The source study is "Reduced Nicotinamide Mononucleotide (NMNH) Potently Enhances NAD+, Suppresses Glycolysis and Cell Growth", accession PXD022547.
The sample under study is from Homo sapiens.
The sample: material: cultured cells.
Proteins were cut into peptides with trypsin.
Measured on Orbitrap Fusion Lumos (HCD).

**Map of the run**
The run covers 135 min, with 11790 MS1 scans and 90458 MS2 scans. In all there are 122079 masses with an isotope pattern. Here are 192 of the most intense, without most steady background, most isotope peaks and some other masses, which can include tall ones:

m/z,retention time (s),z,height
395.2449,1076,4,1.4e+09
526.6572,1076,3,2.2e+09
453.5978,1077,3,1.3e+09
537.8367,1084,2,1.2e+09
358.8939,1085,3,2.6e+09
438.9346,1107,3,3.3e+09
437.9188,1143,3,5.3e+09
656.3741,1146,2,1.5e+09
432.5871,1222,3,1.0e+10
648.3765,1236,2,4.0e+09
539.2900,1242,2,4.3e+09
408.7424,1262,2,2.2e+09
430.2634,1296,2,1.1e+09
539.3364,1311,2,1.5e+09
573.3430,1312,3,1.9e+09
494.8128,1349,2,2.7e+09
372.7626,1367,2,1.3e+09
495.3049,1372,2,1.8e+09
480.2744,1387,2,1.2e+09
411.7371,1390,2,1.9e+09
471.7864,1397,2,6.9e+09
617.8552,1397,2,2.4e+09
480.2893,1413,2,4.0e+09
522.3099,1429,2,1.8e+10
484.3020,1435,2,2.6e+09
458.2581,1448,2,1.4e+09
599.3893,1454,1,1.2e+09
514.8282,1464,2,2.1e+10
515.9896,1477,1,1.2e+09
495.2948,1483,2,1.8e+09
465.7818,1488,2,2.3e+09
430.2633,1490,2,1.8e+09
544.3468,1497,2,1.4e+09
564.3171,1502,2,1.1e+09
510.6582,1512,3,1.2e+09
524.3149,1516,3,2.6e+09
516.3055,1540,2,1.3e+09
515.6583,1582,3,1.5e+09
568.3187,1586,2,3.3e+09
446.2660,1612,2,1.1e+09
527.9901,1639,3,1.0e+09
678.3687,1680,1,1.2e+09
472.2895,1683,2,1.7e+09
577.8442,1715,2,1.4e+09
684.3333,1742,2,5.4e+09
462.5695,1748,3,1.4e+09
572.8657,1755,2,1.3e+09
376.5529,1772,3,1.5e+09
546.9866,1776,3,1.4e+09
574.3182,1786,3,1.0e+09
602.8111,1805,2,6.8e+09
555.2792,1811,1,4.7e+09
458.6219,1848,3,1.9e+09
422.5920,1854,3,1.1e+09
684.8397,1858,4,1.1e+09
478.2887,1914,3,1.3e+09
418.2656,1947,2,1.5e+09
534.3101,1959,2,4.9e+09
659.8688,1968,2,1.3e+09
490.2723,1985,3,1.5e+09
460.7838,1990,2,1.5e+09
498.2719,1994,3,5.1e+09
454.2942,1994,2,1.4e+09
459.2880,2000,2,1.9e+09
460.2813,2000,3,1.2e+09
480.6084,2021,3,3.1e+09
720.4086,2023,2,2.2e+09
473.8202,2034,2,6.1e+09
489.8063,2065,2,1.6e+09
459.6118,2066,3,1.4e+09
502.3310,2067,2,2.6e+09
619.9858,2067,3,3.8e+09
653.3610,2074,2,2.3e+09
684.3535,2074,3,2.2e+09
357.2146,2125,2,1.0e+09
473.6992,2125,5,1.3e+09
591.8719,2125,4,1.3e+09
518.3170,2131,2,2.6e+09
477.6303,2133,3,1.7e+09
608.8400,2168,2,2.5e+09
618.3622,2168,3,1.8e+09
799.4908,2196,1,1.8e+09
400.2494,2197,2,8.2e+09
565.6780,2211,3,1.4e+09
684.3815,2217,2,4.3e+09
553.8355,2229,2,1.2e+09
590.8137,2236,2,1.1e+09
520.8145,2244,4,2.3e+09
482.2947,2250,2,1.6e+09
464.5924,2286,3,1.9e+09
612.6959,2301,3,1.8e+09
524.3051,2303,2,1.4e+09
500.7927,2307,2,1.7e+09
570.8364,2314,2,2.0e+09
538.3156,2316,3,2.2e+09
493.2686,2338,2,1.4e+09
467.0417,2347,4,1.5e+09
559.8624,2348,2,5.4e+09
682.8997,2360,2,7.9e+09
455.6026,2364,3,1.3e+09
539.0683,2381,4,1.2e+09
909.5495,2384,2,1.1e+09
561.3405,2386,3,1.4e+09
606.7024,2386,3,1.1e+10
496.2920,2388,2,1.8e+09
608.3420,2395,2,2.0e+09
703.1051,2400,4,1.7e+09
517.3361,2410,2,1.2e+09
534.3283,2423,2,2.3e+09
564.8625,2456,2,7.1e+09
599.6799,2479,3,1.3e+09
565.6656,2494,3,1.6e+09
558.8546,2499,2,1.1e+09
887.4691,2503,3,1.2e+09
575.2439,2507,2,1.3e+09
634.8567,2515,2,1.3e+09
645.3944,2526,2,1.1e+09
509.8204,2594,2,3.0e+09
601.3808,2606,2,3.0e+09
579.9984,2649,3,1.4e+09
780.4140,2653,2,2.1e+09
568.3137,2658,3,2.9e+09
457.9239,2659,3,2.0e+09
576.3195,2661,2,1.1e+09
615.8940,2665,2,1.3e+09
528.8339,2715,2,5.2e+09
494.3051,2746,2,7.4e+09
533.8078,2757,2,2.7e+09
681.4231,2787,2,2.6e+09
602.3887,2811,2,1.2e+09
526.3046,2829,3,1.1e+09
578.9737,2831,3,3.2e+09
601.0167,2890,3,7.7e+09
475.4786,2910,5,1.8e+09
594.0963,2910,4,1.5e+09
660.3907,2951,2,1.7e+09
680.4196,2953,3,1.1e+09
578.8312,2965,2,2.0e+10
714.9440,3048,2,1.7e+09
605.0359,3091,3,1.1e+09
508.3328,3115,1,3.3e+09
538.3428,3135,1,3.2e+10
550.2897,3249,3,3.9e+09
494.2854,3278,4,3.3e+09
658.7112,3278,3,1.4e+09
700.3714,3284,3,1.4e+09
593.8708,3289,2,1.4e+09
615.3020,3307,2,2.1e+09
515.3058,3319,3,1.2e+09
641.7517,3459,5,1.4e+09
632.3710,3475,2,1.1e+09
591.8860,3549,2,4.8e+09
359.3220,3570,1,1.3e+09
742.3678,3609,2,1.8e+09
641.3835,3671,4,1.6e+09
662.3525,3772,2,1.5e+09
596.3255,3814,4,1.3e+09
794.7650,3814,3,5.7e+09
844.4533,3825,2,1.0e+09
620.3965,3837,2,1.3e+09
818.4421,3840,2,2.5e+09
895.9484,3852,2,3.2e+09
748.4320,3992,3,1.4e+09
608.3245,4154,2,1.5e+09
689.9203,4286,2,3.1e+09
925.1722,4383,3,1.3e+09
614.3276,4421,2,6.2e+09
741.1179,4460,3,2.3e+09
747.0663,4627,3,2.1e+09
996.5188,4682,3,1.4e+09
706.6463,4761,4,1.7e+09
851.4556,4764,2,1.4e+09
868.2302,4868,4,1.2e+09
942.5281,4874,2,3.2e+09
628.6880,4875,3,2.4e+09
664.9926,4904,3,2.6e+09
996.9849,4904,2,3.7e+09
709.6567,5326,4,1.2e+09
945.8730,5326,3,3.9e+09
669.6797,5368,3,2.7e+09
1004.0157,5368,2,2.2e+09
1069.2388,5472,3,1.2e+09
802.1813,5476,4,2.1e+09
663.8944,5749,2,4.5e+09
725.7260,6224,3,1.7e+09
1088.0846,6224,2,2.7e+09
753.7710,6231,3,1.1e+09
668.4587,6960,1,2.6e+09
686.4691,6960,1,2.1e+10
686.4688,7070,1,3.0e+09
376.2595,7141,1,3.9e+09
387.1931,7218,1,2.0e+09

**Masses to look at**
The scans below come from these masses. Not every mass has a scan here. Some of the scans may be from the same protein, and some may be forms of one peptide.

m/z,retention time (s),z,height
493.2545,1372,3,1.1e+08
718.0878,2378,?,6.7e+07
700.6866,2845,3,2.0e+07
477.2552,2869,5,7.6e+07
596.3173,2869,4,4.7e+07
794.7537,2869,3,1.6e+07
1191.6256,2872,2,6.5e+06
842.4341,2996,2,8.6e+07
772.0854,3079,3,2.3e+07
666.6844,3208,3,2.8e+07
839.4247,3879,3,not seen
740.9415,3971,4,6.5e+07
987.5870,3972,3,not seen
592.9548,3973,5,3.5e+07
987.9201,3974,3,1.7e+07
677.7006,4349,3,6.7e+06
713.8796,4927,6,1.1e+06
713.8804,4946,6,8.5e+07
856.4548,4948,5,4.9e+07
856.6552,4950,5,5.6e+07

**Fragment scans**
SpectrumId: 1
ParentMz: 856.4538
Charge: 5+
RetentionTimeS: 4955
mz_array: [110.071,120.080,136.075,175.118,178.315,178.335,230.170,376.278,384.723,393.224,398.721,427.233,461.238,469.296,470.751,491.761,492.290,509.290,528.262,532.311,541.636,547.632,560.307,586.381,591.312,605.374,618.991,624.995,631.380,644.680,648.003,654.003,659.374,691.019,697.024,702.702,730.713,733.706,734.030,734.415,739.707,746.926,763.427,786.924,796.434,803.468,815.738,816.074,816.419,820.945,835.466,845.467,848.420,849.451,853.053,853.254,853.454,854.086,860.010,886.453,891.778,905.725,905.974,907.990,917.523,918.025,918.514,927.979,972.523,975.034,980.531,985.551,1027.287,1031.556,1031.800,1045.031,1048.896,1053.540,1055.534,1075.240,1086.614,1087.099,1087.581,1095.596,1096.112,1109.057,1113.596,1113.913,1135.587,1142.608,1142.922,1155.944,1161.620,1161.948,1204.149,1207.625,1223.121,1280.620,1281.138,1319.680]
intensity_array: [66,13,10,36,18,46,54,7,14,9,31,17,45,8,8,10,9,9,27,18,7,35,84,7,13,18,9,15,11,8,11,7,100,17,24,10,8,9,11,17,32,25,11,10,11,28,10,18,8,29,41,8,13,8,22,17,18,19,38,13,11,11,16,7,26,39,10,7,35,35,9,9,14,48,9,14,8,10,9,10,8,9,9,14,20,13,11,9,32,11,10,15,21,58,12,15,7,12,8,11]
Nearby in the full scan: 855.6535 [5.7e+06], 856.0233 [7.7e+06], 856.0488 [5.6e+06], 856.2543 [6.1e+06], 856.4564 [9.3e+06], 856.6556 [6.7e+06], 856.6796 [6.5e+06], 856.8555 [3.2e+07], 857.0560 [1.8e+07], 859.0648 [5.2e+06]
What each peak is:
* 659.374 = b4
* 560.307 = b3
* 110.071 = immonium H
* 1161.948 = y26(3+) isotope
* 230.170 = intact tag
* 461.238 = b2
* 835.466 = y7
* 918.025 = y13(2+) isotope
* 860.010 = y12(2+)
* 175.118 = y1
* 972.523 = y8
* 547.632 = b11(3+)
* 975.034 = y14(2+)
* 1135.587 = y9
* 739.707 = b16(3+)
* 398.721 = b5(2+)
* 820.945 = b11(2+)
* 803.468 = y11(2+)
* 528.262 = b8(2+)
* 917.523 = y13(2+)
* 746.926 = y10(2+)
* 697.024 = b15(3+)
* 853.053 = precursor-NH3(5+)
* 1161.620 = y26(3+)
* 854.086 = b19(3+)
* 605.374 = y5
* 816.074 = b18(3+) isotope
* 853.454 = b6
* 532.311 = a3
* 734.415 = y6
* 853.254 = precursor-NH3(5+) isotope
* 427.233 = b6(2+)
* 624.995 = b13(3+)
* 1045.031 = b15(2+)
* 1095.596 = y16(2+)
* 120.080 = immonium F
* 591.312 = b12(3+)
* 1109.057 = b16(2+)
* 886.453 = b12(2+)
* 1280.620 = b19(2+)
* 796.434 = b5
* 763.427 = b10(2+)
* 631.380 = a4
* 1319.680 = y20(2+)
* 891.778 = b20(3+)
* 1113.596 = y24(3+)
* 1142.608 = y25(3+)
* 815.738 = b18(3+)
* 136.075 = immonium Y
* 1075.240 = y23(3+)
* 1087.099 = y16-NH3(2+)
* 393.224 = y3
* 509.290 = b10(3+)
* 492.290 = y4
* 1086.614 = y16-H2O(2+)
* 470.751 = b7(2+)
* 654.003 = b14(3+)
* 927.979 = b13-H2O(2+)
* 1223.121 = b18(2+)
Sequence: [TMT6plex]-AC[Carbamidomethyl]VVHGSDLK[TMT6plex]DMTSEQLDDILK[TMT6plex]YHTEIVFAR (99%)
Source protein: Sodium/potassium-transporting ATPase subunit alpha-1 (ATP1A1, P05023)

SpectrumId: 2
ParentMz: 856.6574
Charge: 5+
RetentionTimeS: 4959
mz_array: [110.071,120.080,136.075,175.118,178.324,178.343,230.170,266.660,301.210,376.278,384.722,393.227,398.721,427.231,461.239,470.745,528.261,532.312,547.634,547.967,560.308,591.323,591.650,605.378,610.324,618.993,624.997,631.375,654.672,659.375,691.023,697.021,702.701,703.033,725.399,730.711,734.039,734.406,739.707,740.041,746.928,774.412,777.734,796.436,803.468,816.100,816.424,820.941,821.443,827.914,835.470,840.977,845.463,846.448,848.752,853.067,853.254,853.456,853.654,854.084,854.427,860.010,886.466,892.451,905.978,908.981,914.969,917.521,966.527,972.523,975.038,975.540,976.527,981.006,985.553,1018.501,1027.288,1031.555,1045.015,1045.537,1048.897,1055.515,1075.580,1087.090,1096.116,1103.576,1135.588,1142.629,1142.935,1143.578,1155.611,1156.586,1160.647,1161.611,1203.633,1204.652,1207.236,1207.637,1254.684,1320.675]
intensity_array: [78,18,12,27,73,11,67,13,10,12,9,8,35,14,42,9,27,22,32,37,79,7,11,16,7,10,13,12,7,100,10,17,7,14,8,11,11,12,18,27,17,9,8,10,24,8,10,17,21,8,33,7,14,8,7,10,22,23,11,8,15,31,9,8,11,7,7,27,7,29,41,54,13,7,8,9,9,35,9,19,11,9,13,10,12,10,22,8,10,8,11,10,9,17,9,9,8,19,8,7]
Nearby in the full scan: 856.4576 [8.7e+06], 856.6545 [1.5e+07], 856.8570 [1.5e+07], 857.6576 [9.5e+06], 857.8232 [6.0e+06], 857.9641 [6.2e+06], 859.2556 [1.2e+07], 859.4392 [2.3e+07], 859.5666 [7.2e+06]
What each peak is:
* 659.375 = b4
* 560.308 = b3
* 110.071 = immonium H
* 230.170 = intact tag
* 975.540 = y14(2+) isotope
* 461.239 = b2
* 975.038 = y14(2+)
* 547.967 = b11(3+) isotope
* 398.721 = b5(2+)
* 835.470 = y7
* 547.634 = b11(3+)
* 860.010 = y12(2+)
* 972.523 = y8
* 175.118 = y1
* 740.041 = b16(3+) isotope
* 528.261 = b8(2+)
* 917.521 = y13(2+)
* 803.468 = y11(2+)
* 853.456 = b6
* 1135.588 = y9
* 532.312 = a3
* 821.443 = b11(2+) isotope
* 739.707 = b16(3+)
* 120.080 = immonium F
* 820.941 = b11(2+)
* 697.021 = b15(3+)
* 746.928 = y10(2+)
* 1161.611 = y26(3+)
* 605.378 = y5
* 427.231 = b6(2+)
* 624.997 = b13(3+)
* 136.075 = immonium Y
* 301.210 = b1
* 1087.090 = y16-NH3(2+)
* 796.436 = b5
* 1156.586 = b17-H2O(2+)
* 1055.515 = b8
* 1045.015 = b15(2+)
* 470.745 = b7(2+)
* 886.466 = b12(2+)
* 1203.633 = y18(2+)
* 854.084 = b19(3+)
* 393.227 = y3
* 591.323 = b12(3+)
* 966.527 = y14-NH3(2+)
Sequence: [TMT6plex]-AC[Carbamidomethyl]VVHGSDLK[TMT6plex]DMTSEQLDDILK[TMT6plex]YHTEIVFAR isolated at M+1 (99%)
Source protein: Sodium/potassium-transporting ATPase subunit alpha-1 (ATP1A1, P05023)

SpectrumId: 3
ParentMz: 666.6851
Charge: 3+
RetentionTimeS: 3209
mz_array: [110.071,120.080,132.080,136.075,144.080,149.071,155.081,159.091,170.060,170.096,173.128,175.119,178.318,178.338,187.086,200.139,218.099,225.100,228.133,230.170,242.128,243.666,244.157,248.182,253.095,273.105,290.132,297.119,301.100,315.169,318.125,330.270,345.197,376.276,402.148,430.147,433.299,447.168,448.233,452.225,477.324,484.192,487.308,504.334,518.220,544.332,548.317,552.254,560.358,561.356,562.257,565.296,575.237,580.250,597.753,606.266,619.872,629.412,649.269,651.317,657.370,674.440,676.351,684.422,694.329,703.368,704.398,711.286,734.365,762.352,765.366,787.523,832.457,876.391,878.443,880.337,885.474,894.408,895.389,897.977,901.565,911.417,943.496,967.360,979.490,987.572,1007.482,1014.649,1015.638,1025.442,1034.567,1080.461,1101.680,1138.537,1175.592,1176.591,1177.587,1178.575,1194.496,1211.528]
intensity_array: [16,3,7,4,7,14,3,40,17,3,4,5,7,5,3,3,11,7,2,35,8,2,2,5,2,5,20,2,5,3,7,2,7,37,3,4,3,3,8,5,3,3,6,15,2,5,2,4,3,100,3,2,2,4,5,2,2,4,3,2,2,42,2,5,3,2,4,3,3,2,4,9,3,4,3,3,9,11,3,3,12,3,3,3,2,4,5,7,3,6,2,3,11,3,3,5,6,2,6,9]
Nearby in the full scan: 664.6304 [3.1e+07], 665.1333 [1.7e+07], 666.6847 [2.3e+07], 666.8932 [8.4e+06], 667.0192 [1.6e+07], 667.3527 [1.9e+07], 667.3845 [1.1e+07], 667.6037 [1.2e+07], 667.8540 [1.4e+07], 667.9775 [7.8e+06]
What each peak is:
* 561.356 = y3
* 674.440 = y4
* 159.091 = immonium W
* 376.276 = y1
* 230.170 = intact tag
* 290.132 = a2
* 110.071 = immonium H
* 504.334 = y2
* 901.565 = y6
* 1101.680 = y8
* 787.523 = y5
* 1211.528 = b10
* 318.125 = b2
* 1014.649 = y7
* 487.308 = y2-NH3
* 1194.496 = b10-NH3
* 452.225 = int(HSLN)
* 597.753 = b10-NH3(2+)
* 544.332 = y3-NH3
* 200.139 = int(LN-CO)
* 1080.461 = b9-NH3
* 447.168 = b3
* 832.457 = y13-NH3(2+)
* 880.337 = b7-NH3
* 897.977 = y14-NH3(2+)
* 484.192 = b8-NH3(2+)
* 619.872 = y9(2+)
* 606.266 = b10(2+)
* 228.133 = int(LN)
* 244.157 = y2-NH3(2+)
Sequence: WMEANQHSLNILGQK[TMT6plex] (99%)
Source protein: RNA-binding protein 10 (RBM10, P98175)

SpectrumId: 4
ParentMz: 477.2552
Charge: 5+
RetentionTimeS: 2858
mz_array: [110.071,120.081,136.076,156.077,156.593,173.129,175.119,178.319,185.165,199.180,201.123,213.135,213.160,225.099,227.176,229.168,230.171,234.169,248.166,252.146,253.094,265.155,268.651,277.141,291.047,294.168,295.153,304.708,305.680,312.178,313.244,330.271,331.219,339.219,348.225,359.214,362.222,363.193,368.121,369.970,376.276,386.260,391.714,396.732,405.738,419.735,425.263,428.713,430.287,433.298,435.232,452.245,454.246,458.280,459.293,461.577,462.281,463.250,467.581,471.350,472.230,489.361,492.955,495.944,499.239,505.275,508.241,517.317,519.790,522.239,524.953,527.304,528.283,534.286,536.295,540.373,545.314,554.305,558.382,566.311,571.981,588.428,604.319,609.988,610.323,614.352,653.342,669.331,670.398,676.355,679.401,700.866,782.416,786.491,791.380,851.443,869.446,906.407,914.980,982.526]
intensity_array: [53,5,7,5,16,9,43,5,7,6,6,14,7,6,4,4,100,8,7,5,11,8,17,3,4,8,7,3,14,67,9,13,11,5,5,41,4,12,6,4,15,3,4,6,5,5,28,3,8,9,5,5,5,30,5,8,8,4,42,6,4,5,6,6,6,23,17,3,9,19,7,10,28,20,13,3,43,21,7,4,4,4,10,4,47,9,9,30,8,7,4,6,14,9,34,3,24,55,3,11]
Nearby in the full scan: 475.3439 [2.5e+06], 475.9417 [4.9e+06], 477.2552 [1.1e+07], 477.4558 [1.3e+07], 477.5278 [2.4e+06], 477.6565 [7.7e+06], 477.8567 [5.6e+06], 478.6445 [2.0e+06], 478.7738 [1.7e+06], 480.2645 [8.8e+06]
What each peak is:
* 230.171 = intact tag
* 312.178 = y2
* 906.407 = b6
* 110.071 = immonium H
* 610.323 = b12(3+)
* 175.119 = y1
* 545.314 = b3
* 467.581 = b8(3+)
* 359.214 = b1
* 791.380 = b5
* 458.280 = b2
* 669.331 = y5
* 425.263 = y3
* 869.446 = y7
* 505.275 = b9(3+)
* 554.305 = y4
* 534.286 = b10(3+)
* 522.239 = b7(2+)
* 268.651 = y4-H2O(2+)
* 156.593 = y2(2+)
* 782.416 = y6
* 213.135 = y3(2+)
* 536.295 = y4-H2O
* 253.094 = int(DH)
* 982.526 = y8
* 331.219 = a1
* 527.304 = b3-H2O
* 173.129 = int(LS-CO)
* 653.342 = b13(3+)
* 430.287 = a2
* 670.398 = y9(2+)
* 294.168 = y2-H2O
* 295.153 = y2-NH3
* 676.355 = b4
* 558.382 = int(K[TMT6plex]LS)
* 700.866 = b8(2+)
* 201.123 = int(LS)
* 368.121 = int(DDH)
* 225.099 = int(DH-CO)
* 471.350 = int(K[TMT6plex]L)
* 492.955 = y10(3+)
* 435.232 = y7(2+)
* 391.714 = y6(2+)
* 571.981 = b11(3+)
* 517.317 = a3
* 914.980 = b12(2+)
* 851.443 = y7-H2O
* 540.373 = int(K[TMT6plex]LS-H2O)
Sequence: [TMT6plex]-EVSMDDHK[TMT6plex]LSLDELHR (99%)
Source protein: Sodium/potassium-transporting ATPase subunit alpha-1 (ATP1A1, P05023)

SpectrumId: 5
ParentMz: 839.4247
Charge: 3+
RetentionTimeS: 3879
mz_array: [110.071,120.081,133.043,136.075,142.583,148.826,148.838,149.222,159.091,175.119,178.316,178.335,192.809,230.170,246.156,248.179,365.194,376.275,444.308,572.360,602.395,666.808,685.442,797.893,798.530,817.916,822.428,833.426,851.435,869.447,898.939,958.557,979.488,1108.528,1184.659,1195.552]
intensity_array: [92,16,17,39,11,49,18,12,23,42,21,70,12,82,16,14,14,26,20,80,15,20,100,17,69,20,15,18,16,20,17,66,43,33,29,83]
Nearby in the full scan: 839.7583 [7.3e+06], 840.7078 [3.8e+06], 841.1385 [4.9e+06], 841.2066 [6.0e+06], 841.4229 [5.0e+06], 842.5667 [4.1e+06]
What each peak is:
* 685.442 = b4
* 110.071 = immonium H
* 1195.552 = y11
* 230.170 = intact tag
* 572.360 = b3
* 798.530 = b5
* 958.557 = b6
* 979.488 = y9
* 175.119 = y1
* 136.075 = immonium Y
* 1108.528 = y10
* 1184.659 = b8
* 666.808 = y12(2+)
* 444.308 = b2
* 833.426 = b13(2+)
* 133.043 = immonium C(cam)
* 797.893 = b12(2+)
* 851.435 = y7
* 246.156 = y2
Sequence: [TMT6plex]-TLQLLC[Carbamidomethyl]PEHSEGAAYLEEAR (99%)
Source protein: Histone-lysine N-methyltransferase 2D (KMT2D, O14686)

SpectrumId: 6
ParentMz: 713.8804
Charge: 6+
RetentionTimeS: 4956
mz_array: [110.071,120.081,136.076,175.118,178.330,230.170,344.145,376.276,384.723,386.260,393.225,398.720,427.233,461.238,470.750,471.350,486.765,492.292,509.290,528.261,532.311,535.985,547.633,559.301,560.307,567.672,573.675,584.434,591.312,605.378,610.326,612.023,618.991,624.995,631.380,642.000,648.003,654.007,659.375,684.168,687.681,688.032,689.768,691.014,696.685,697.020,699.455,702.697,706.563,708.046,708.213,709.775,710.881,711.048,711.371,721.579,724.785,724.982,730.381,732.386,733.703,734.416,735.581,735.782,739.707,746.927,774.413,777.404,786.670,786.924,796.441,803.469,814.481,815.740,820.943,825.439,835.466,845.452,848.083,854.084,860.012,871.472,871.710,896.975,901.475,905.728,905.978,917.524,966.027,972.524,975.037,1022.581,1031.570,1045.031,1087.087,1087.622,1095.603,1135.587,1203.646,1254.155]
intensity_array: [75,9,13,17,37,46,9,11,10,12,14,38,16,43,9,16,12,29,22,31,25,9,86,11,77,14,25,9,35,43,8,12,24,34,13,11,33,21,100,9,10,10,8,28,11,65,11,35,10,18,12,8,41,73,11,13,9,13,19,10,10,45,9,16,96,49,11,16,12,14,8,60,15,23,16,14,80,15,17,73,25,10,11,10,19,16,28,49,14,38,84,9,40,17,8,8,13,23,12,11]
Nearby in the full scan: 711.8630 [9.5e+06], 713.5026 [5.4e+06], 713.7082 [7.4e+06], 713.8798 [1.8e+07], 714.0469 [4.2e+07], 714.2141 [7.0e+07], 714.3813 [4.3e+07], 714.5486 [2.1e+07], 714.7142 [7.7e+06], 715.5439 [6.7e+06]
The same neutral mass as scan 1, in a different charge state and at about the same time. Shared peaks include that scan's y8, y9, y10(2+), y11(2+), y12(2+), y13(2+), y14(2+) and y16(2+).
What each peak is:
* 659.375 = b4
* 739.707 = b16(3+)
* 547.633 = b11(3+)
* 975.037 = y14(2+)
* 835.466 = y7
* 560.307 = b3
* 110.071 = immonium H
* 711.048 = precursor-NH3(6+)
* 854.084 = b19(3+)
* 697.020 = b15(3+)
* 803.469 = y11(2+)
* 746.927 = y10(2+)
* 917.524 = y13(2+)
* 230.170 = intact tag
* 734.416 = y6
* 605.378 = y5
* 461.238 = b2
* 710.881 = precursor-H2O(6+)
* 1031.570 = y15(2+)
* 398.720 = b5(2+)
* 972.524 = y8
* 591.312 = b12(3+)
* 624.995 = b13(3+)
* 528.261 = b8(2+)
* 492.292 = y4
* 573.675 = y12(3+)
* 860.012 = y12(2+)
* 532.311 = a3
* 1135.587 = y9
* 815.740 = b18(3+)
* 509.290 = b10(3+)
* 654.007 = b14(3+)
* 1045.031 = b15(2+)
* 175.118 = y1
* 427.233 = b6(2+)
* 471.350 = int(LK[TMT6plex])
* 777.404 = b17(3+)
* 820.943 = b11(2+)
* 393.225 = y3
* 966.027 = y14-H2O(2+)
* 136.076 = immonium Y
* 1095.603 = y16(2+)
* 631.380 = a4
* 486.765 = y8(2+)
* 1203.646 = y18(2+)
* 612.023 = y13(3+)
* 699.455 = int(DILK[TMT6plex])
* 344.145 = int(LDD)
* 535.985 = y11(3+)
* 1022.581 = y15-H2O(2+)
* 584.434 = int(ILK[TMT6plex])
* 120.081 = immonium F
* 470.750 = b7(2+)
* 796.441 = b5
* 1087.087 = y16-NH3(2+)
Sequence: [TMT6plex]-AC[Carbamidomethyl]VVHGSDLK[TMT6plex]DMTSEQLDDILK[TMT6plex]YHTEIVFAR (99%)
Source protein: Sodium/potassium-transporting ATPase subunit alpha-1 (ATP1A1, P05023)

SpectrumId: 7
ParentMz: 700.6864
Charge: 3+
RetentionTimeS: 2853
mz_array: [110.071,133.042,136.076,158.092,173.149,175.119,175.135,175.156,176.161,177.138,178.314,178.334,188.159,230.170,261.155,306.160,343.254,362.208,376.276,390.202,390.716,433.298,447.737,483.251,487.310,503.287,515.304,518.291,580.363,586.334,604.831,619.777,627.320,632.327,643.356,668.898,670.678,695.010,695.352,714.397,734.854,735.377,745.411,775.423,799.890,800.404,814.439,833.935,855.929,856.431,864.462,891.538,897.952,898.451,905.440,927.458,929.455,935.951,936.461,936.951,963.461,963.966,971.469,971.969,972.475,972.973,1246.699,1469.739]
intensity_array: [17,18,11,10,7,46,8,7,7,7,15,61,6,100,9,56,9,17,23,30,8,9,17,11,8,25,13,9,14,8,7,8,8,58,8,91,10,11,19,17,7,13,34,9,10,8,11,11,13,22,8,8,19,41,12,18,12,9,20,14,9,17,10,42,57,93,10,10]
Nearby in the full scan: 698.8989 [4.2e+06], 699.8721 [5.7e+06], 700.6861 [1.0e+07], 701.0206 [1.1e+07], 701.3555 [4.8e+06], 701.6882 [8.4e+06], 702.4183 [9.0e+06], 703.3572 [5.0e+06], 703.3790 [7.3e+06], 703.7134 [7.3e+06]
What each peak is:
* 230.170 = intact tag
* 632.327 = b3
* 306.160 = y2
* 175.119 = y1
* 745.411 = b4
* 390.202 = b1
* 503.287 = b2
* 856.431 = y12(2+) isotope
* 897.952 = b11(2+)
* 133.042 = immonium C(cam)
* 362.208 = a1
* 963.966 = b12(2+) isotope
* 855.929 = y12(2+)
* 905.440 = b5
* 695.010 = precursor-NH3(3+)
* 158.092 = y1-NH3
* 775.423 = y4-NH3
* 963.461 = b12(2+)
* 518.291 = y7(2+)
* 891.538 = y5
Sequence: [TMT6plex]-C[Carbamidomethyl]IELC[Carbamidomethyl]C[Carbamidomethyl]GSVK[TMT6plex]EMR (99%)
Source protein: Sodium/potassium-transporting ATPase subunit alpha-1 (ATP1A1, P05023)

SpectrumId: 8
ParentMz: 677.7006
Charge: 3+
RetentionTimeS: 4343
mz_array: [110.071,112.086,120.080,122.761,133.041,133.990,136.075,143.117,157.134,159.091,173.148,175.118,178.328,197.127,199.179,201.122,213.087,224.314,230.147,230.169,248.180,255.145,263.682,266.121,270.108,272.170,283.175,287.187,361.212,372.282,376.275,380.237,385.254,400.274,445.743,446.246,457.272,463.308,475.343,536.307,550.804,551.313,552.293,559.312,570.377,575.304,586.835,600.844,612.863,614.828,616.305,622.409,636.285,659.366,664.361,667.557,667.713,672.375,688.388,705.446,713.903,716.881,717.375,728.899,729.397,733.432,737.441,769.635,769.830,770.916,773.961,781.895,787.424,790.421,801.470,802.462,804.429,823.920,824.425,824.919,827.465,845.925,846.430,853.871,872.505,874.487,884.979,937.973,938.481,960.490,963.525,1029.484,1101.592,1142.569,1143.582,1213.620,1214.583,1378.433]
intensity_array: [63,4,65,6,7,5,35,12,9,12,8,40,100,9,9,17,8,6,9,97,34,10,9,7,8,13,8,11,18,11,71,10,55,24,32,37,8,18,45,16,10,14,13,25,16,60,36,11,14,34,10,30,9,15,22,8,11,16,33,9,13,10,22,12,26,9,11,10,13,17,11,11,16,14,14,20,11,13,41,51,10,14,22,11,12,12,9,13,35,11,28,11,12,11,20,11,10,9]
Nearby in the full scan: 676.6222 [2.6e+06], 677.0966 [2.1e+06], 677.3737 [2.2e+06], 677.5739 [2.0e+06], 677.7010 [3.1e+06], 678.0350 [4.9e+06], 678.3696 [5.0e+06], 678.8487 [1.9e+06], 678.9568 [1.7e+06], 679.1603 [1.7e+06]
What each peak is:
* 230.169 = intact tag
* 575.304 = b3
* 385.254 = y3
* 175.118 = y1
* 136.075 = immonium Y
* 688.388 = b4
* 445.743 = y7(2+)
* 361.212 = b1
* 801.470 = b5
* 272.170 = y2
* 823.920 = b13(2+)
* 872.505 = b6
* 728.899 = y13(2+)
* 255.145 = y2-NH3
* 112.086 = immonium R-NH3
Sequence: [TMT6plex]-MVDILAGPDAYRDLPR (99%)
Source protein: Mitochondrial tRNA methylthiotransferase CDK5RAP1 (CDK5RAP1, Q96SZ6)

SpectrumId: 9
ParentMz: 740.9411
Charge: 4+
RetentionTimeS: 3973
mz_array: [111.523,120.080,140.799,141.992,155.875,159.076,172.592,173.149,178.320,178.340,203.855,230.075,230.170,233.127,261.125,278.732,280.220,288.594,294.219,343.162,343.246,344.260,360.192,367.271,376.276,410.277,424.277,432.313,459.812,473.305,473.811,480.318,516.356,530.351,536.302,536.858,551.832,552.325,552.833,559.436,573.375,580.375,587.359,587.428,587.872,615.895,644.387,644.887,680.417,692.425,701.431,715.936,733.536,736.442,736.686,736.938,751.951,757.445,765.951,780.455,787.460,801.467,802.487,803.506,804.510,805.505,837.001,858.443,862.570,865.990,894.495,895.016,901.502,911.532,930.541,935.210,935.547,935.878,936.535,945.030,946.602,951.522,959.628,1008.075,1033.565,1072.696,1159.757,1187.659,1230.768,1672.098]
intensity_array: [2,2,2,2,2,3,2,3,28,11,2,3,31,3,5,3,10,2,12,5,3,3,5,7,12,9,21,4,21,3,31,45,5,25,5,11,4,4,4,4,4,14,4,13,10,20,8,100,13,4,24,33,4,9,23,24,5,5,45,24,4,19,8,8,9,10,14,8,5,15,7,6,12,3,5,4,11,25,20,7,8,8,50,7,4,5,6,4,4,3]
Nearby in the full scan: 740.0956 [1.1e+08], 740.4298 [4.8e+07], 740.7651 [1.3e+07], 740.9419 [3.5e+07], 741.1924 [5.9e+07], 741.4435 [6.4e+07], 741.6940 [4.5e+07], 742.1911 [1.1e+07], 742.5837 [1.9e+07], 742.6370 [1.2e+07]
What each peak is:
* 644.887 = b7(2+)
* 959.628 = y4
* 480.318 = y4(2+)
* 765.951 = b9(2+)
* 715.936 = y9(2+)
* 473.811 = b4(2+)
* 230.170 = intact tag
* 530.351 = b5(2+)
* 780.455 = y10(2+)
* 701.431 = b8(2+)
* 736.938 = precursor-NH3(4+) isotope
* 736.686 = precursor-NH3(4+)
* 424.277 = b3(2+)
* 615.895 = y7(2+)
* 801.467 = b10(2+)
* 865.990 = b11(2+)
* 837.001 = y11(2+)
* 580.375 = y6(2+)
* 587.428 = b1
* 680.417 = y8(2+)
* 376.276 = y1
* 901.502 = b12(2+)
* 294.219 = b1(2+)
* 536.858 = y5(2+)
* 736.442 = precursor-H2O(4+)
* 951.522 = y13(2+)
* 946.602 = b4
* 367.271 = y2(2+)
* 945.030 = b13(2+)
* 1008.075 = y14(2+)
* 1159.757 = y6
* 757.445 = b9-NH3(2+)
* 261.125 = int(PY)
* 343.162 = int(LND)
* 360.192 = int(PYV)
* 862.570 = y3
* 1230.768 = y7
* 1187.659 = y17(2+)
* 733.536 = y2
* 692.425 = b8-H2O(2+)
* 559.436 = a1
* 233.127 = int(PY-CO)
* 159.076 = int(AS)
* 230.075 = int(ND)
Sequence: [TMT6plex]-K[TMT6plex]PYVLNDLEAEASLPEK[TMT6plex]K[TMT6plex] (99%)
Source protein: Nucleolar protein 16 (NOP16, Q9Y3C1)

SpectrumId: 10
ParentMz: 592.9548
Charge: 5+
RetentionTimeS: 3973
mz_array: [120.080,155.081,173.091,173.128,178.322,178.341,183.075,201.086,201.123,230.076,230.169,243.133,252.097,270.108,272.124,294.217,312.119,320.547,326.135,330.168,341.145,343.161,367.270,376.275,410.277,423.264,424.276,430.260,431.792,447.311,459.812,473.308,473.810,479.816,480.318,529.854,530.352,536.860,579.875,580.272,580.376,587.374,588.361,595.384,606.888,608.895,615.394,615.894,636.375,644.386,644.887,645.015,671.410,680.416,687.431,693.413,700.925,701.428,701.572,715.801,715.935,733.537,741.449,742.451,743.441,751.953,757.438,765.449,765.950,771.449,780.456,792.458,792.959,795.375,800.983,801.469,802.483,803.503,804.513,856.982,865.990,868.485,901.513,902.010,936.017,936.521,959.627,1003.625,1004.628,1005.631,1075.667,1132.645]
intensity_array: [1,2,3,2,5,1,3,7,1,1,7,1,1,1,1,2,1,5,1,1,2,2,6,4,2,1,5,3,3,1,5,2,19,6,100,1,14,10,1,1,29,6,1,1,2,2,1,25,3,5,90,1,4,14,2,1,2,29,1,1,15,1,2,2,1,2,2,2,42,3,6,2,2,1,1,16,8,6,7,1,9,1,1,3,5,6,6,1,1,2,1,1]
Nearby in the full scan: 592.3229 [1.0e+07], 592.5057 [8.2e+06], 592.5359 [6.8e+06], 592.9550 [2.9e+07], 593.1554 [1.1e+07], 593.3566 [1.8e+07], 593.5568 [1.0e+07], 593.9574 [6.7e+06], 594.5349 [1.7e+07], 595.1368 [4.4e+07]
Same neutral mass as scan 9, in a different charge state and at about the same time. Shared peaks include scan 9's y4, y4(2+), y5(2+), y6(2+), y7(2+), y8(2+), y9(2+) and y10(2+).
What each peak is:
* 480.318 = y4(2+)
* 644.887 = b7(2+)
* 765.950 = b9(2+)
* 580.376 = y6(2+)
* 701.428 = b8(2+)
* 615.894 = y7(2+)
* 473.810 = b4(2+)
* 801.469 = b10(2+)
* 715.935 = y9(2+)
* 680.416 = y8(2+)
* 530.352 = b5(2+)
* 536.860 = y5(2+)
* 865.990 = b11(2+)
* 201.086 = int(EA)
* 230.169 = intact tag
* 959.627 = y4
* 936.521 = b13-H2O(2+) isotope
* 780.456 = y10(2+)
* 367.270 = y2(2+)
* 587.374 = b6(2+)
* 320.547 = y4(3+)
* 424.276 = b3(2+)
* 936.017 = b13-H2O(2+)
* 376.275 = y1
* 671.410 = y8-H2O(2+)
* 431.792 = y3(2+)
* 771.449 = y10-H2O(2+)
* 636.375 = b7-NH3(2+)
* 173.091 = int(EA-CO)
* 183.075 = int(EA-H2O)
* 902.010 = b12(2+) isotope
* 792.959 = b10-NH3(2+)
* 757.438 = b9-NH3(2+)
* 173.128 = int(SL-CO)
* 294.217 = b1(2+)
* 343.161 = int(LND)
* 606.888 = y7-H2O(2+)
* 792.458 = b10-H2O(2+)
* 201.123 = int(SL)
* 901.513 = b12(2+)
* 230.076 = int(ND)
* 243.133 = int(LE)
* 733.537 = y2
* 272.124 = int(AEA)
* 856.982 = b11-H2O(2+)
Sequence: [TMT6plex]-K[TMT6plex]PYVLNDLEAEASLPEK[TMT6plex]K[TMT6plex] (99%)
Source protein: Nucleolar protein 16 (NOP16, Q9Y3C1)

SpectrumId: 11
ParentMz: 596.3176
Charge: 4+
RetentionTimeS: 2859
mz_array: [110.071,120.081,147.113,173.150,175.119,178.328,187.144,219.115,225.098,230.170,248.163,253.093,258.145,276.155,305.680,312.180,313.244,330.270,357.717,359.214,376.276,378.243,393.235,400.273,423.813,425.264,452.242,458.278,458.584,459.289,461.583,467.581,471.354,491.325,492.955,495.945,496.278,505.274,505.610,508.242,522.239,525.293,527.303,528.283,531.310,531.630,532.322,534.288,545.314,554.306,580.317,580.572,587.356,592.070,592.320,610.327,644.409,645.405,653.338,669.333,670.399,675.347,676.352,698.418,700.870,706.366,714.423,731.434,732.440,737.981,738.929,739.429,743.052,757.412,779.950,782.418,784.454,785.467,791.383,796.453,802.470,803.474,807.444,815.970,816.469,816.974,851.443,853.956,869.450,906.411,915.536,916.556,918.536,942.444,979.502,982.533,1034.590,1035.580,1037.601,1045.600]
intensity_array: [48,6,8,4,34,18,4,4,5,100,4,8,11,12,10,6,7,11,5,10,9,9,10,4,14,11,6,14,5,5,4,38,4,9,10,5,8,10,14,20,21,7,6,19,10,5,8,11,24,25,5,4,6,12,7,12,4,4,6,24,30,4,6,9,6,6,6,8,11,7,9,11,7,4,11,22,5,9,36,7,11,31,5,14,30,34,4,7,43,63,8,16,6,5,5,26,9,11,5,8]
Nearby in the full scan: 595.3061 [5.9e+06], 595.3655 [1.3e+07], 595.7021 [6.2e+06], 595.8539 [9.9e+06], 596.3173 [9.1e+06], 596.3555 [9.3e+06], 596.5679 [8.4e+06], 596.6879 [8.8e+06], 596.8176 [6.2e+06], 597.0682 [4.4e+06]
The same neutral mass as scan 4, in a different charge state and at about the same time. Recurring here: that scan's y3, y4, y5, y6, y7, y8, y9(2+) and y10(3+).
What each peak is:
* 230.170 = intact tag
* 906.411 = b6
* 110.071 = immonium H
* 869.450 = y7
* 467.581 = b8(3+)
* 791.383 = b5
* 175.119 = y1
* 670.399 = y9(2+)
* 982.533 = y8
* 554.306 = y4
* 669.333 = y5
* 545.314 = b3
* 782.418 = y6
* 522.239 = b7(2+)
* 505.610 = b9(3+) isotope
* 458.278 = b2
* 592.070 = precursor-NH3(4+)
* 610.327 = b12(3+)
* 739.429 = y10(2+) isotope
* 534.288 = b10(3+)
* 425.264 = y3
* 359.214 = b1
* 492.955 = y10(3+)
* 505.274 = b9(3+)
* 738.929 = y10(2+)
* 253.093 = int(DH)
* 592.320 = precursor-NH3(4+) isotope
* 853.956 = y12(2+)
* 527.303 = b3-H2O
* 676.352 = b4
* 653.338 = b13(3+)
* 312.180 = y2
* 700.870 = b8(2+)
* 979.502 = b13(2+)
* 225.098 = int(DH-CO)
* 757.412 = b9(2+)
* 675.347 = y15(3+)
* 851.443 = y7-H2O
Sequence: [TMT6plex]-EVSMDDHK[TMT6plex]LSLDELHR (99%)
Source protein: Sodium/potassium-transporting ATPase subunit alpha-1 (ATP1A1, P05023)

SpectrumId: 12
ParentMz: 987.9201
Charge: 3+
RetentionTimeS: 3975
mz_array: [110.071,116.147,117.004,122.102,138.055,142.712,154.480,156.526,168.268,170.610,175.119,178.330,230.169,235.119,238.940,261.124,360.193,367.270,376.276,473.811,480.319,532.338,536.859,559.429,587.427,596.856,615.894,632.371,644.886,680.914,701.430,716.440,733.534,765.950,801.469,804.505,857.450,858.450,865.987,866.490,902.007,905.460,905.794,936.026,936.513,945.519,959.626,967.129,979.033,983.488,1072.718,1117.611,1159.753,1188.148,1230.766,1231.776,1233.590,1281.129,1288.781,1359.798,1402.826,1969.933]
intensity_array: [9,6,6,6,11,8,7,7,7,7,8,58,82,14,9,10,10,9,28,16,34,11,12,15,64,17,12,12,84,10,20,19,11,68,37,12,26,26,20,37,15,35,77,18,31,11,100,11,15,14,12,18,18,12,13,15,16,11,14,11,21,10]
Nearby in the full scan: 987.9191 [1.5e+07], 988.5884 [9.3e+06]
What each peak is:
* 959.626 = y4
* 644.886 = b7(2+)
* 230.169 = intact tag
* 765.950 = b9(2+)
* 587.427 = b1
* 801.469 = b10(2+)
* 866.490 = b11(2+) isotope
* 480.319 = y4(2+)
* 936.513 = b13-NH3(2+)
* 376.276 = y1
* 701.430 = b8(2+)
* 865.987 = b11(2+)
* 936.026 = b13-H2O(2+)
* 1159.753 = y6
* 473.811 = b4(2+)
* 1231.776 = y7 isotope
* 559.429 = a1
* 1230.766 = y7
* 615.894 = y7(2+)
* 536.859 = y5(2+)
* 1072.718 = y5
* 733.534 = y2
* 261.124 = int(PY)
* 360.193 = int(PYV)
* 367.270 = y2(2+)
Sequence: [TMT6plex]-K[TMT6plex]PYVLNDLEAEASLPEK[TMT6plex]K[TMT6plex] isolated at M+1 (99%)
Source protein: Nucleolar protein 16 (NOP16, Q9Y3C1)

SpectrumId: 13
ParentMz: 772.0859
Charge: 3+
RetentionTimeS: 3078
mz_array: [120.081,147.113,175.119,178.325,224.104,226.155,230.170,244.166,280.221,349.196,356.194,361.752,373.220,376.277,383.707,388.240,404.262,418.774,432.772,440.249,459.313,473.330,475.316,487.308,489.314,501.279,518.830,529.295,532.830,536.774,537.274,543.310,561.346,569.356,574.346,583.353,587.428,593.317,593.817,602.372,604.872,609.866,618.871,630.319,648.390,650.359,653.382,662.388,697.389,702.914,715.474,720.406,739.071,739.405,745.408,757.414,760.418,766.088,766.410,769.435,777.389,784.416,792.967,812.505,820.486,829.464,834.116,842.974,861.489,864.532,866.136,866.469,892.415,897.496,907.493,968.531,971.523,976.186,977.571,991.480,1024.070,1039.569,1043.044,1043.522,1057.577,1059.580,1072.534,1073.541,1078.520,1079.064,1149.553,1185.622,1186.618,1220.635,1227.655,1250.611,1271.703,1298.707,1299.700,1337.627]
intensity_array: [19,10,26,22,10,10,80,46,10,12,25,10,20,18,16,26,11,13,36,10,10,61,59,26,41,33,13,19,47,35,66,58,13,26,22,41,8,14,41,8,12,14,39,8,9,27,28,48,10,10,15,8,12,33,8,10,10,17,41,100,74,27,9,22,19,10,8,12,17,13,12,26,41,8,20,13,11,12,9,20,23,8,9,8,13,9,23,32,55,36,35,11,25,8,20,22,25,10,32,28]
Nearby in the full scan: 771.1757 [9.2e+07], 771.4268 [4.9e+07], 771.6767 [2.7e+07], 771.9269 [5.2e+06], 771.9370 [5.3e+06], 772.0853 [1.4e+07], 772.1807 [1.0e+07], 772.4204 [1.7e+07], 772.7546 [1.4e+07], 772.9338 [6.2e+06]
What each peak is:
* 769.435 = b11(2+)
* 230.170 = intact tag
* 777.389 = y6
* 1078.520 = y9
* 662.388 = b9(2+)
* 532.830 = b6(2+)
* 892.415 = y7
* 766.410 = precursor-NH3(3+)
* 583.353 = b7(2+)
* 489.314 = b5(2+)
* 618.871 = b8(2+)
* 432.772 = b4(2+)
* 1149.553 = y10
* 501.279 = y4
* 1337.627 = y12
* 653.382 = b9-H2O(2+)
* 175.119 = y1
* 356.194 = y3-NH3
* 1250.611 = y11
* 574.346 = b7-H2O(2+)
* 991.480 = y8
* 373.220 = y3
* 907.493 = b13(2+)
* 120.081 = immonium F
* 766.088 = precursor-H2O(3+)
* 609.866 = b8-H2O(2+)
* 864.532 = b4
* 842.974 = b12(2+)
* 971.523 = b14(2+)
* 404.262 = b3(2+)
* 702.914 = b10-H2O(2+)
* 630.319 = y5
* 587.428 = b1
Sequence: [TMT6plex]-K[TMT6plex]YGGISTASVDFEQPTR (99%)
Source protein: RNA-binding protein 10 (RBM10, P98175)

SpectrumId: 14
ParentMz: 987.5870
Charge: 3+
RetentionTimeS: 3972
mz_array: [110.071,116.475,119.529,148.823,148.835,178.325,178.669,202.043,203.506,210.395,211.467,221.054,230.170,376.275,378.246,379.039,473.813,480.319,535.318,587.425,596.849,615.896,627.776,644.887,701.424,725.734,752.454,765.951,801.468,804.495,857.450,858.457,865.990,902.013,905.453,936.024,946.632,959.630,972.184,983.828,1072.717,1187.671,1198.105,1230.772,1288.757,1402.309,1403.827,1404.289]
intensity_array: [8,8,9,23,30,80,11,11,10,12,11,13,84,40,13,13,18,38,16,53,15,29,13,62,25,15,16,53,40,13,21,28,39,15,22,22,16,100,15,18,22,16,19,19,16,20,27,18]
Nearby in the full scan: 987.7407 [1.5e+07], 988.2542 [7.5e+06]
The same neutral mass as scan 10, at another charge and at about the same time. Recurring here: scan 10's b8(2+), b9(2+), b10(2+), b11(2+), y1, y4, y4(2+) and y7(2+).
What each peak is:
* 959.630 = y4
* 230.170 = intact tag
* 644.887 = b7(2+)
* 765.951 = b9(2+)
* 587.425 = b1
* 801.468 = b10(2+)
* 376.275 = y1
* 865.990 = b11(2+)
* 480.319 = y4(2+)
* 615.896 = y7(2+)
* 701.424 = b8(2+)
* 936.024 = b13-H2O(2+)
* 1072.717 = y5
* 1230.772 = y7
* 473.813 = b4(2+)
* 1187.671 = y17(2+)
* 1288.757 = b7
Sequence: [TMT6plex]-K[TMT6plex]PYVLNDLEAEASLPEK[TMT6plex]K[TMT6plex] (99%)
Source protein: Nucleolar protein 16 (NOP16, Q9Y3C1)

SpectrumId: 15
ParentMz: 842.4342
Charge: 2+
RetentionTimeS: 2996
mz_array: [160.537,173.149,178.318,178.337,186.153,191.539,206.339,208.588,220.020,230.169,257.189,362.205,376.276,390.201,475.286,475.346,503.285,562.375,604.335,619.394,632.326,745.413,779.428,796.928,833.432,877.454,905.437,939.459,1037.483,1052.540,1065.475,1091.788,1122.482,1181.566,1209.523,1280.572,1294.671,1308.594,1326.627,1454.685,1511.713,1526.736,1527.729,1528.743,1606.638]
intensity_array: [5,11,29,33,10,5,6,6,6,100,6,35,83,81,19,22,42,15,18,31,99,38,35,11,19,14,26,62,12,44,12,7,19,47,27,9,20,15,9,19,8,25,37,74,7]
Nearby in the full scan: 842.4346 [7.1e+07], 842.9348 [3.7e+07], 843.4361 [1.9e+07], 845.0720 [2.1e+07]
Compared with scan 7, the neutral mass is about 416.18 Da lighter. Recurring here: scan 7's b1, b2, b3, b4 and b5. Moved by the same mass: scan 7's y5 to 475.346 (y2 here).
What each peak is:
* 230.169 = intact tag
* 632.326 = b3
* 376.276 = y1
* 390.201 = b1
* 939.459 = y6
* 1052.540 = y7
* 503.285 = b2
* 745.413 = b4
* 779.428 = y5
* 362.205 = a1
* 619.394 = y4
* 1209.523 = b8
* 905.437 = b5
* 475.346 = y2
* 1294.671 = y9
* 475.286 = a2
* 1122.482 = b7
* 833.432 = precursor-H2O(2+)
* 604.335 = a3
* 1308.594 = b9
* 562.375 = y3
* 1065.475 = b6
* 1037.483 = a6
Sequence: [TMT6plex]-C[Carbamidomethyl]IELC[Carbamidomethyl]C[Carbamidomethyl]GSVK[TMT6plex] (99%)
Source protein: Sodium/potassium-transporting ATPase subunit alpha-1 (ATP1A1, P05023)

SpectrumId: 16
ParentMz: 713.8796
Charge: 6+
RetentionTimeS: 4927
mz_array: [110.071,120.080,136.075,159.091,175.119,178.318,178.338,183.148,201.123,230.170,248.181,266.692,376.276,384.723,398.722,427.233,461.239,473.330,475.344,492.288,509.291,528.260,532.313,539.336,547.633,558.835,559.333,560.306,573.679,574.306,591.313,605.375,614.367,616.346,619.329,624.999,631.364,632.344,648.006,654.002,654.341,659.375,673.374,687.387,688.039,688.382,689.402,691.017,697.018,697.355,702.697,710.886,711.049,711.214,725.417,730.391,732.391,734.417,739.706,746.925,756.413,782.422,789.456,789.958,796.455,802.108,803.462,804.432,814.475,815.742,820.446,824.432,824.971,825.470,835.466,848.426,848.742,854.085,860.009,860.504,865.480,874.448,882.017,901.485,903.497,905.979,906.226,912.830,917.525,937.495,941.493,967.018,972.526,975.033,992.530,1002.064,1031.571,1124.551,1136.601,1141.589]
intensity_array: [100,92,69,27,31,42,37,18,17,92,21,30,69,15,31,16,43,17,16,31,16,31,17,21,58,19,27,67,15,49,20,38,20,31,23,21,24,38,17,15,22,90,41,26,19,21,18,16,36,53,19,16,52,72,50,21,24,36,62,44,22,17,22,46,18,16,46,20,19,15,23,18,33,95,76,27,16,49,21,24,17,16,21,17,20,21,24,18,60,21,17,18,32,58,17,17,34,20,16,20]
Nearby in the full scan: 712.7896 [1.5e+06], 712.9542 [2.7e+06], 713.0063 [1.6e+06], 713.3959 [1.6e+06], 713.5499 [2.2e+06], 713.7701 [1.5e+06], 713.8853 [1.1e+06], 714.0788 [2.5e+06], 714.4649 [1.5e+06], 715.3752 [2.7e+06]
The same neutral mass as scan 1, in a different charge state and at about the same time. Recurring here: scan 1's y6, y7, y8, y10(2+), y11(2+), y12(2+), y13(2+) and y14(2+).
What each peak is:
* 110.071 = immonium H
* 230.170 = intact tag
* 120.080 = immonium F
* 659.375 = b4
* 835.466 = y7
* 711.214 = precursor-NH3(6+) isotope
* 136.075 = immonium Y
* 560.306 = b3
* 739.706 = b16(3+)
* 917.525 = y13(2+)
* 975.033 = y14(2+)
* 547.633 = b11(3+)
* 697.355 = b15(3+) isotope
* 711.049 = precursor-NH3(6+)
* 854.085 = b19(3+)
* 803.462 = y11(2+)
* 746.925 = y10(2+)
* 461.239 = b2
* 605.375 = y5
* 697.018 = b15(3+)
* 734.417 = y6
* 1031.571 = y15(2+)
* 972.526 = y8
* 398.722 = b5(2+)
* 528.260 = b8(2+)
* 492.288 = y4
* 175.119 = y1
* 860.504 = y12(2+) isotope
* 654.341 = b14(3+) isotope
* 624.999 = b13(3+)
* 860.009 = y12(2+)
* 591.313 = b12(3+)
* 532.313 = a3
* 509.291 = b10(3+)
* 427.233 = b6(2+)
* 710.886 = precursor-H2O(6+)
* 654.002 = b14(3+)
* 815.742 = b18(3+)
* 573.679 = y12(3+)
Sequence: [TMT6plex]-AC[Carbamidomethyl]VVHGSDLK[TMT6plex]DMTSEQLDDILK[TMT6plex]YHTEIVFAR (99%)
Source protein: Sodium/potassium-transporting ATPase subunit alpha-1 (ATP1A1, P05023)

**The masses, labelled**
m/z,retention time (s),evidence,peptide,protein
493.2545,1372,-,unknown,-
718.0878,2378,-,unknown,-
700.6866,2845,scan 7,[TMT6plex]-C[Carbamidomethyl]IELC[Carbamidomethyl]C[Carbamidomethyl]GSVK[TMT6plex]EMR,ATP1A1
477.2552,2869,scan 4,[TMT6plex]-EVSMDDHK[TMT6plex]LSLDELHR,ATP1A1
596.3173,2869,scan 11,[TMT6plex]-EVSMDDHK[TMT6plex]LSLDELHR,ATP1A1
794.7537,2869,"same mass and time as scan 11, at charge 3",[TMT6plex]-EVSMDDHK[TMT6plex]LSLDELHR,ATP1A1
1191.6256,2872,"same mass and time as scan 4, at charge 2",[TMT6plex]-EVSMDDHK[TMT6plex]LSLDELHR,ATP1A1
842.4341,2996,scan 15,[TMT6plex]-C[Carbamidomethyl]IELC[Carbamidomethyl]C[Carbamidomethyl]GSVK[TMT6plex],ATP1A1
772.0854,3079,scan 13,[TMT6plex]-K[TMT6plex]YGGISTASVDFEQPTR,RBM10
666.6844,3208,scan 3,WMEANQHSLNILGQK[TMT6plex],RBM10
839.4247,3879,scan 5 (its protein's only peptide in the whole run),[TMT6plex]-TLQLLC[Carbamidomethyl]PEHSEGAAYLEEAR,KMT2D (rests on one peptide)
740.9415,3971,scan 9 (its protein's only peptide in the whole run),[TMT6plex]-K[TMT6plex]PYVLNDLEAEASLPEK[TMT6plex]K[TMT6plex],NOP16 (rests on one peptide)
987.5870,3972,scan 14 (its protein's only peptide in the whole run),[TMT6plex]-K[TMT6plex]PYVLNDLEAEASLPEK[TMT6plex]K[TMT6plex],NOP16 (rests on one peptide)
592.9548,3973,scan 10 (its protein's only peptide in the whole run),[TMT6plex]-K[TMT6plex]PYVLNDLEAEASLPEK[TMT6plex]K[TMT6plex],NOP16 (rests on one peptide)
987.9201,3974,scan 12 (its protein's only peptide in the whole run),[TMT6plex]-K[TMT6plex]PYVLNDLEAEASLPEK[TMT6plex]K[TMT6plex] isolated at M+1,NOP16 (rests on one peptide)
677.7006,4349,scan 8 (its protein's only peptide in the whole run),[TMT6plex]-MVDILAGPDAYRDLPR,CDK5RAP1 (rests on one peptide)
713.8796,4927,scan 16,[TMT6plex]-AC[Carbamidomethyl]VVHGSDLK[TMT6plex]DMTSEQLDDILK[TMT6plex]YHTEIVFAR,ATP1A1
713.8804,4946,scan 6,[TMT6plex]-AC[Carbamidomethyl]VVHGSDLK[TMT6plex]DMTSEQLDDILK[TMT6plex]YHTEIVFAR,ATP1A1
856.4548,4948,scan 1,[TMT6plex]-AC[Carbamidomethyl]VVHGSDLK[TMT6plex]DMTSEQLDDILK[TMT6plex]YHTEIVFAR,ATP1A1
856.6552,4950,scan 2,[TMT6plex]-AC[Carbamidomethyl]VVHGSDLK[TMT6plex]DMTSEQLDDILK[TMT6plex]YHTEIVFAR isolated at M+1,ATP1A1

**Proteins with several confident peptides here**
- Scans 1, 2, 4, 6, 7, 11, 15 and 16: 4 peptides of Sodium/potassium-transporting ATPase subunit alpha-1 (ATP1A1, P05023). These scans cover residues 38-53, 459-471 and 662-692 of its 1023 residues.
- Scans 3 and 13: 2 peptides of RNA-binding protein 10 (RBM10, P98175). These scans cover residues 187-201 and 837-853 of its 930 residues.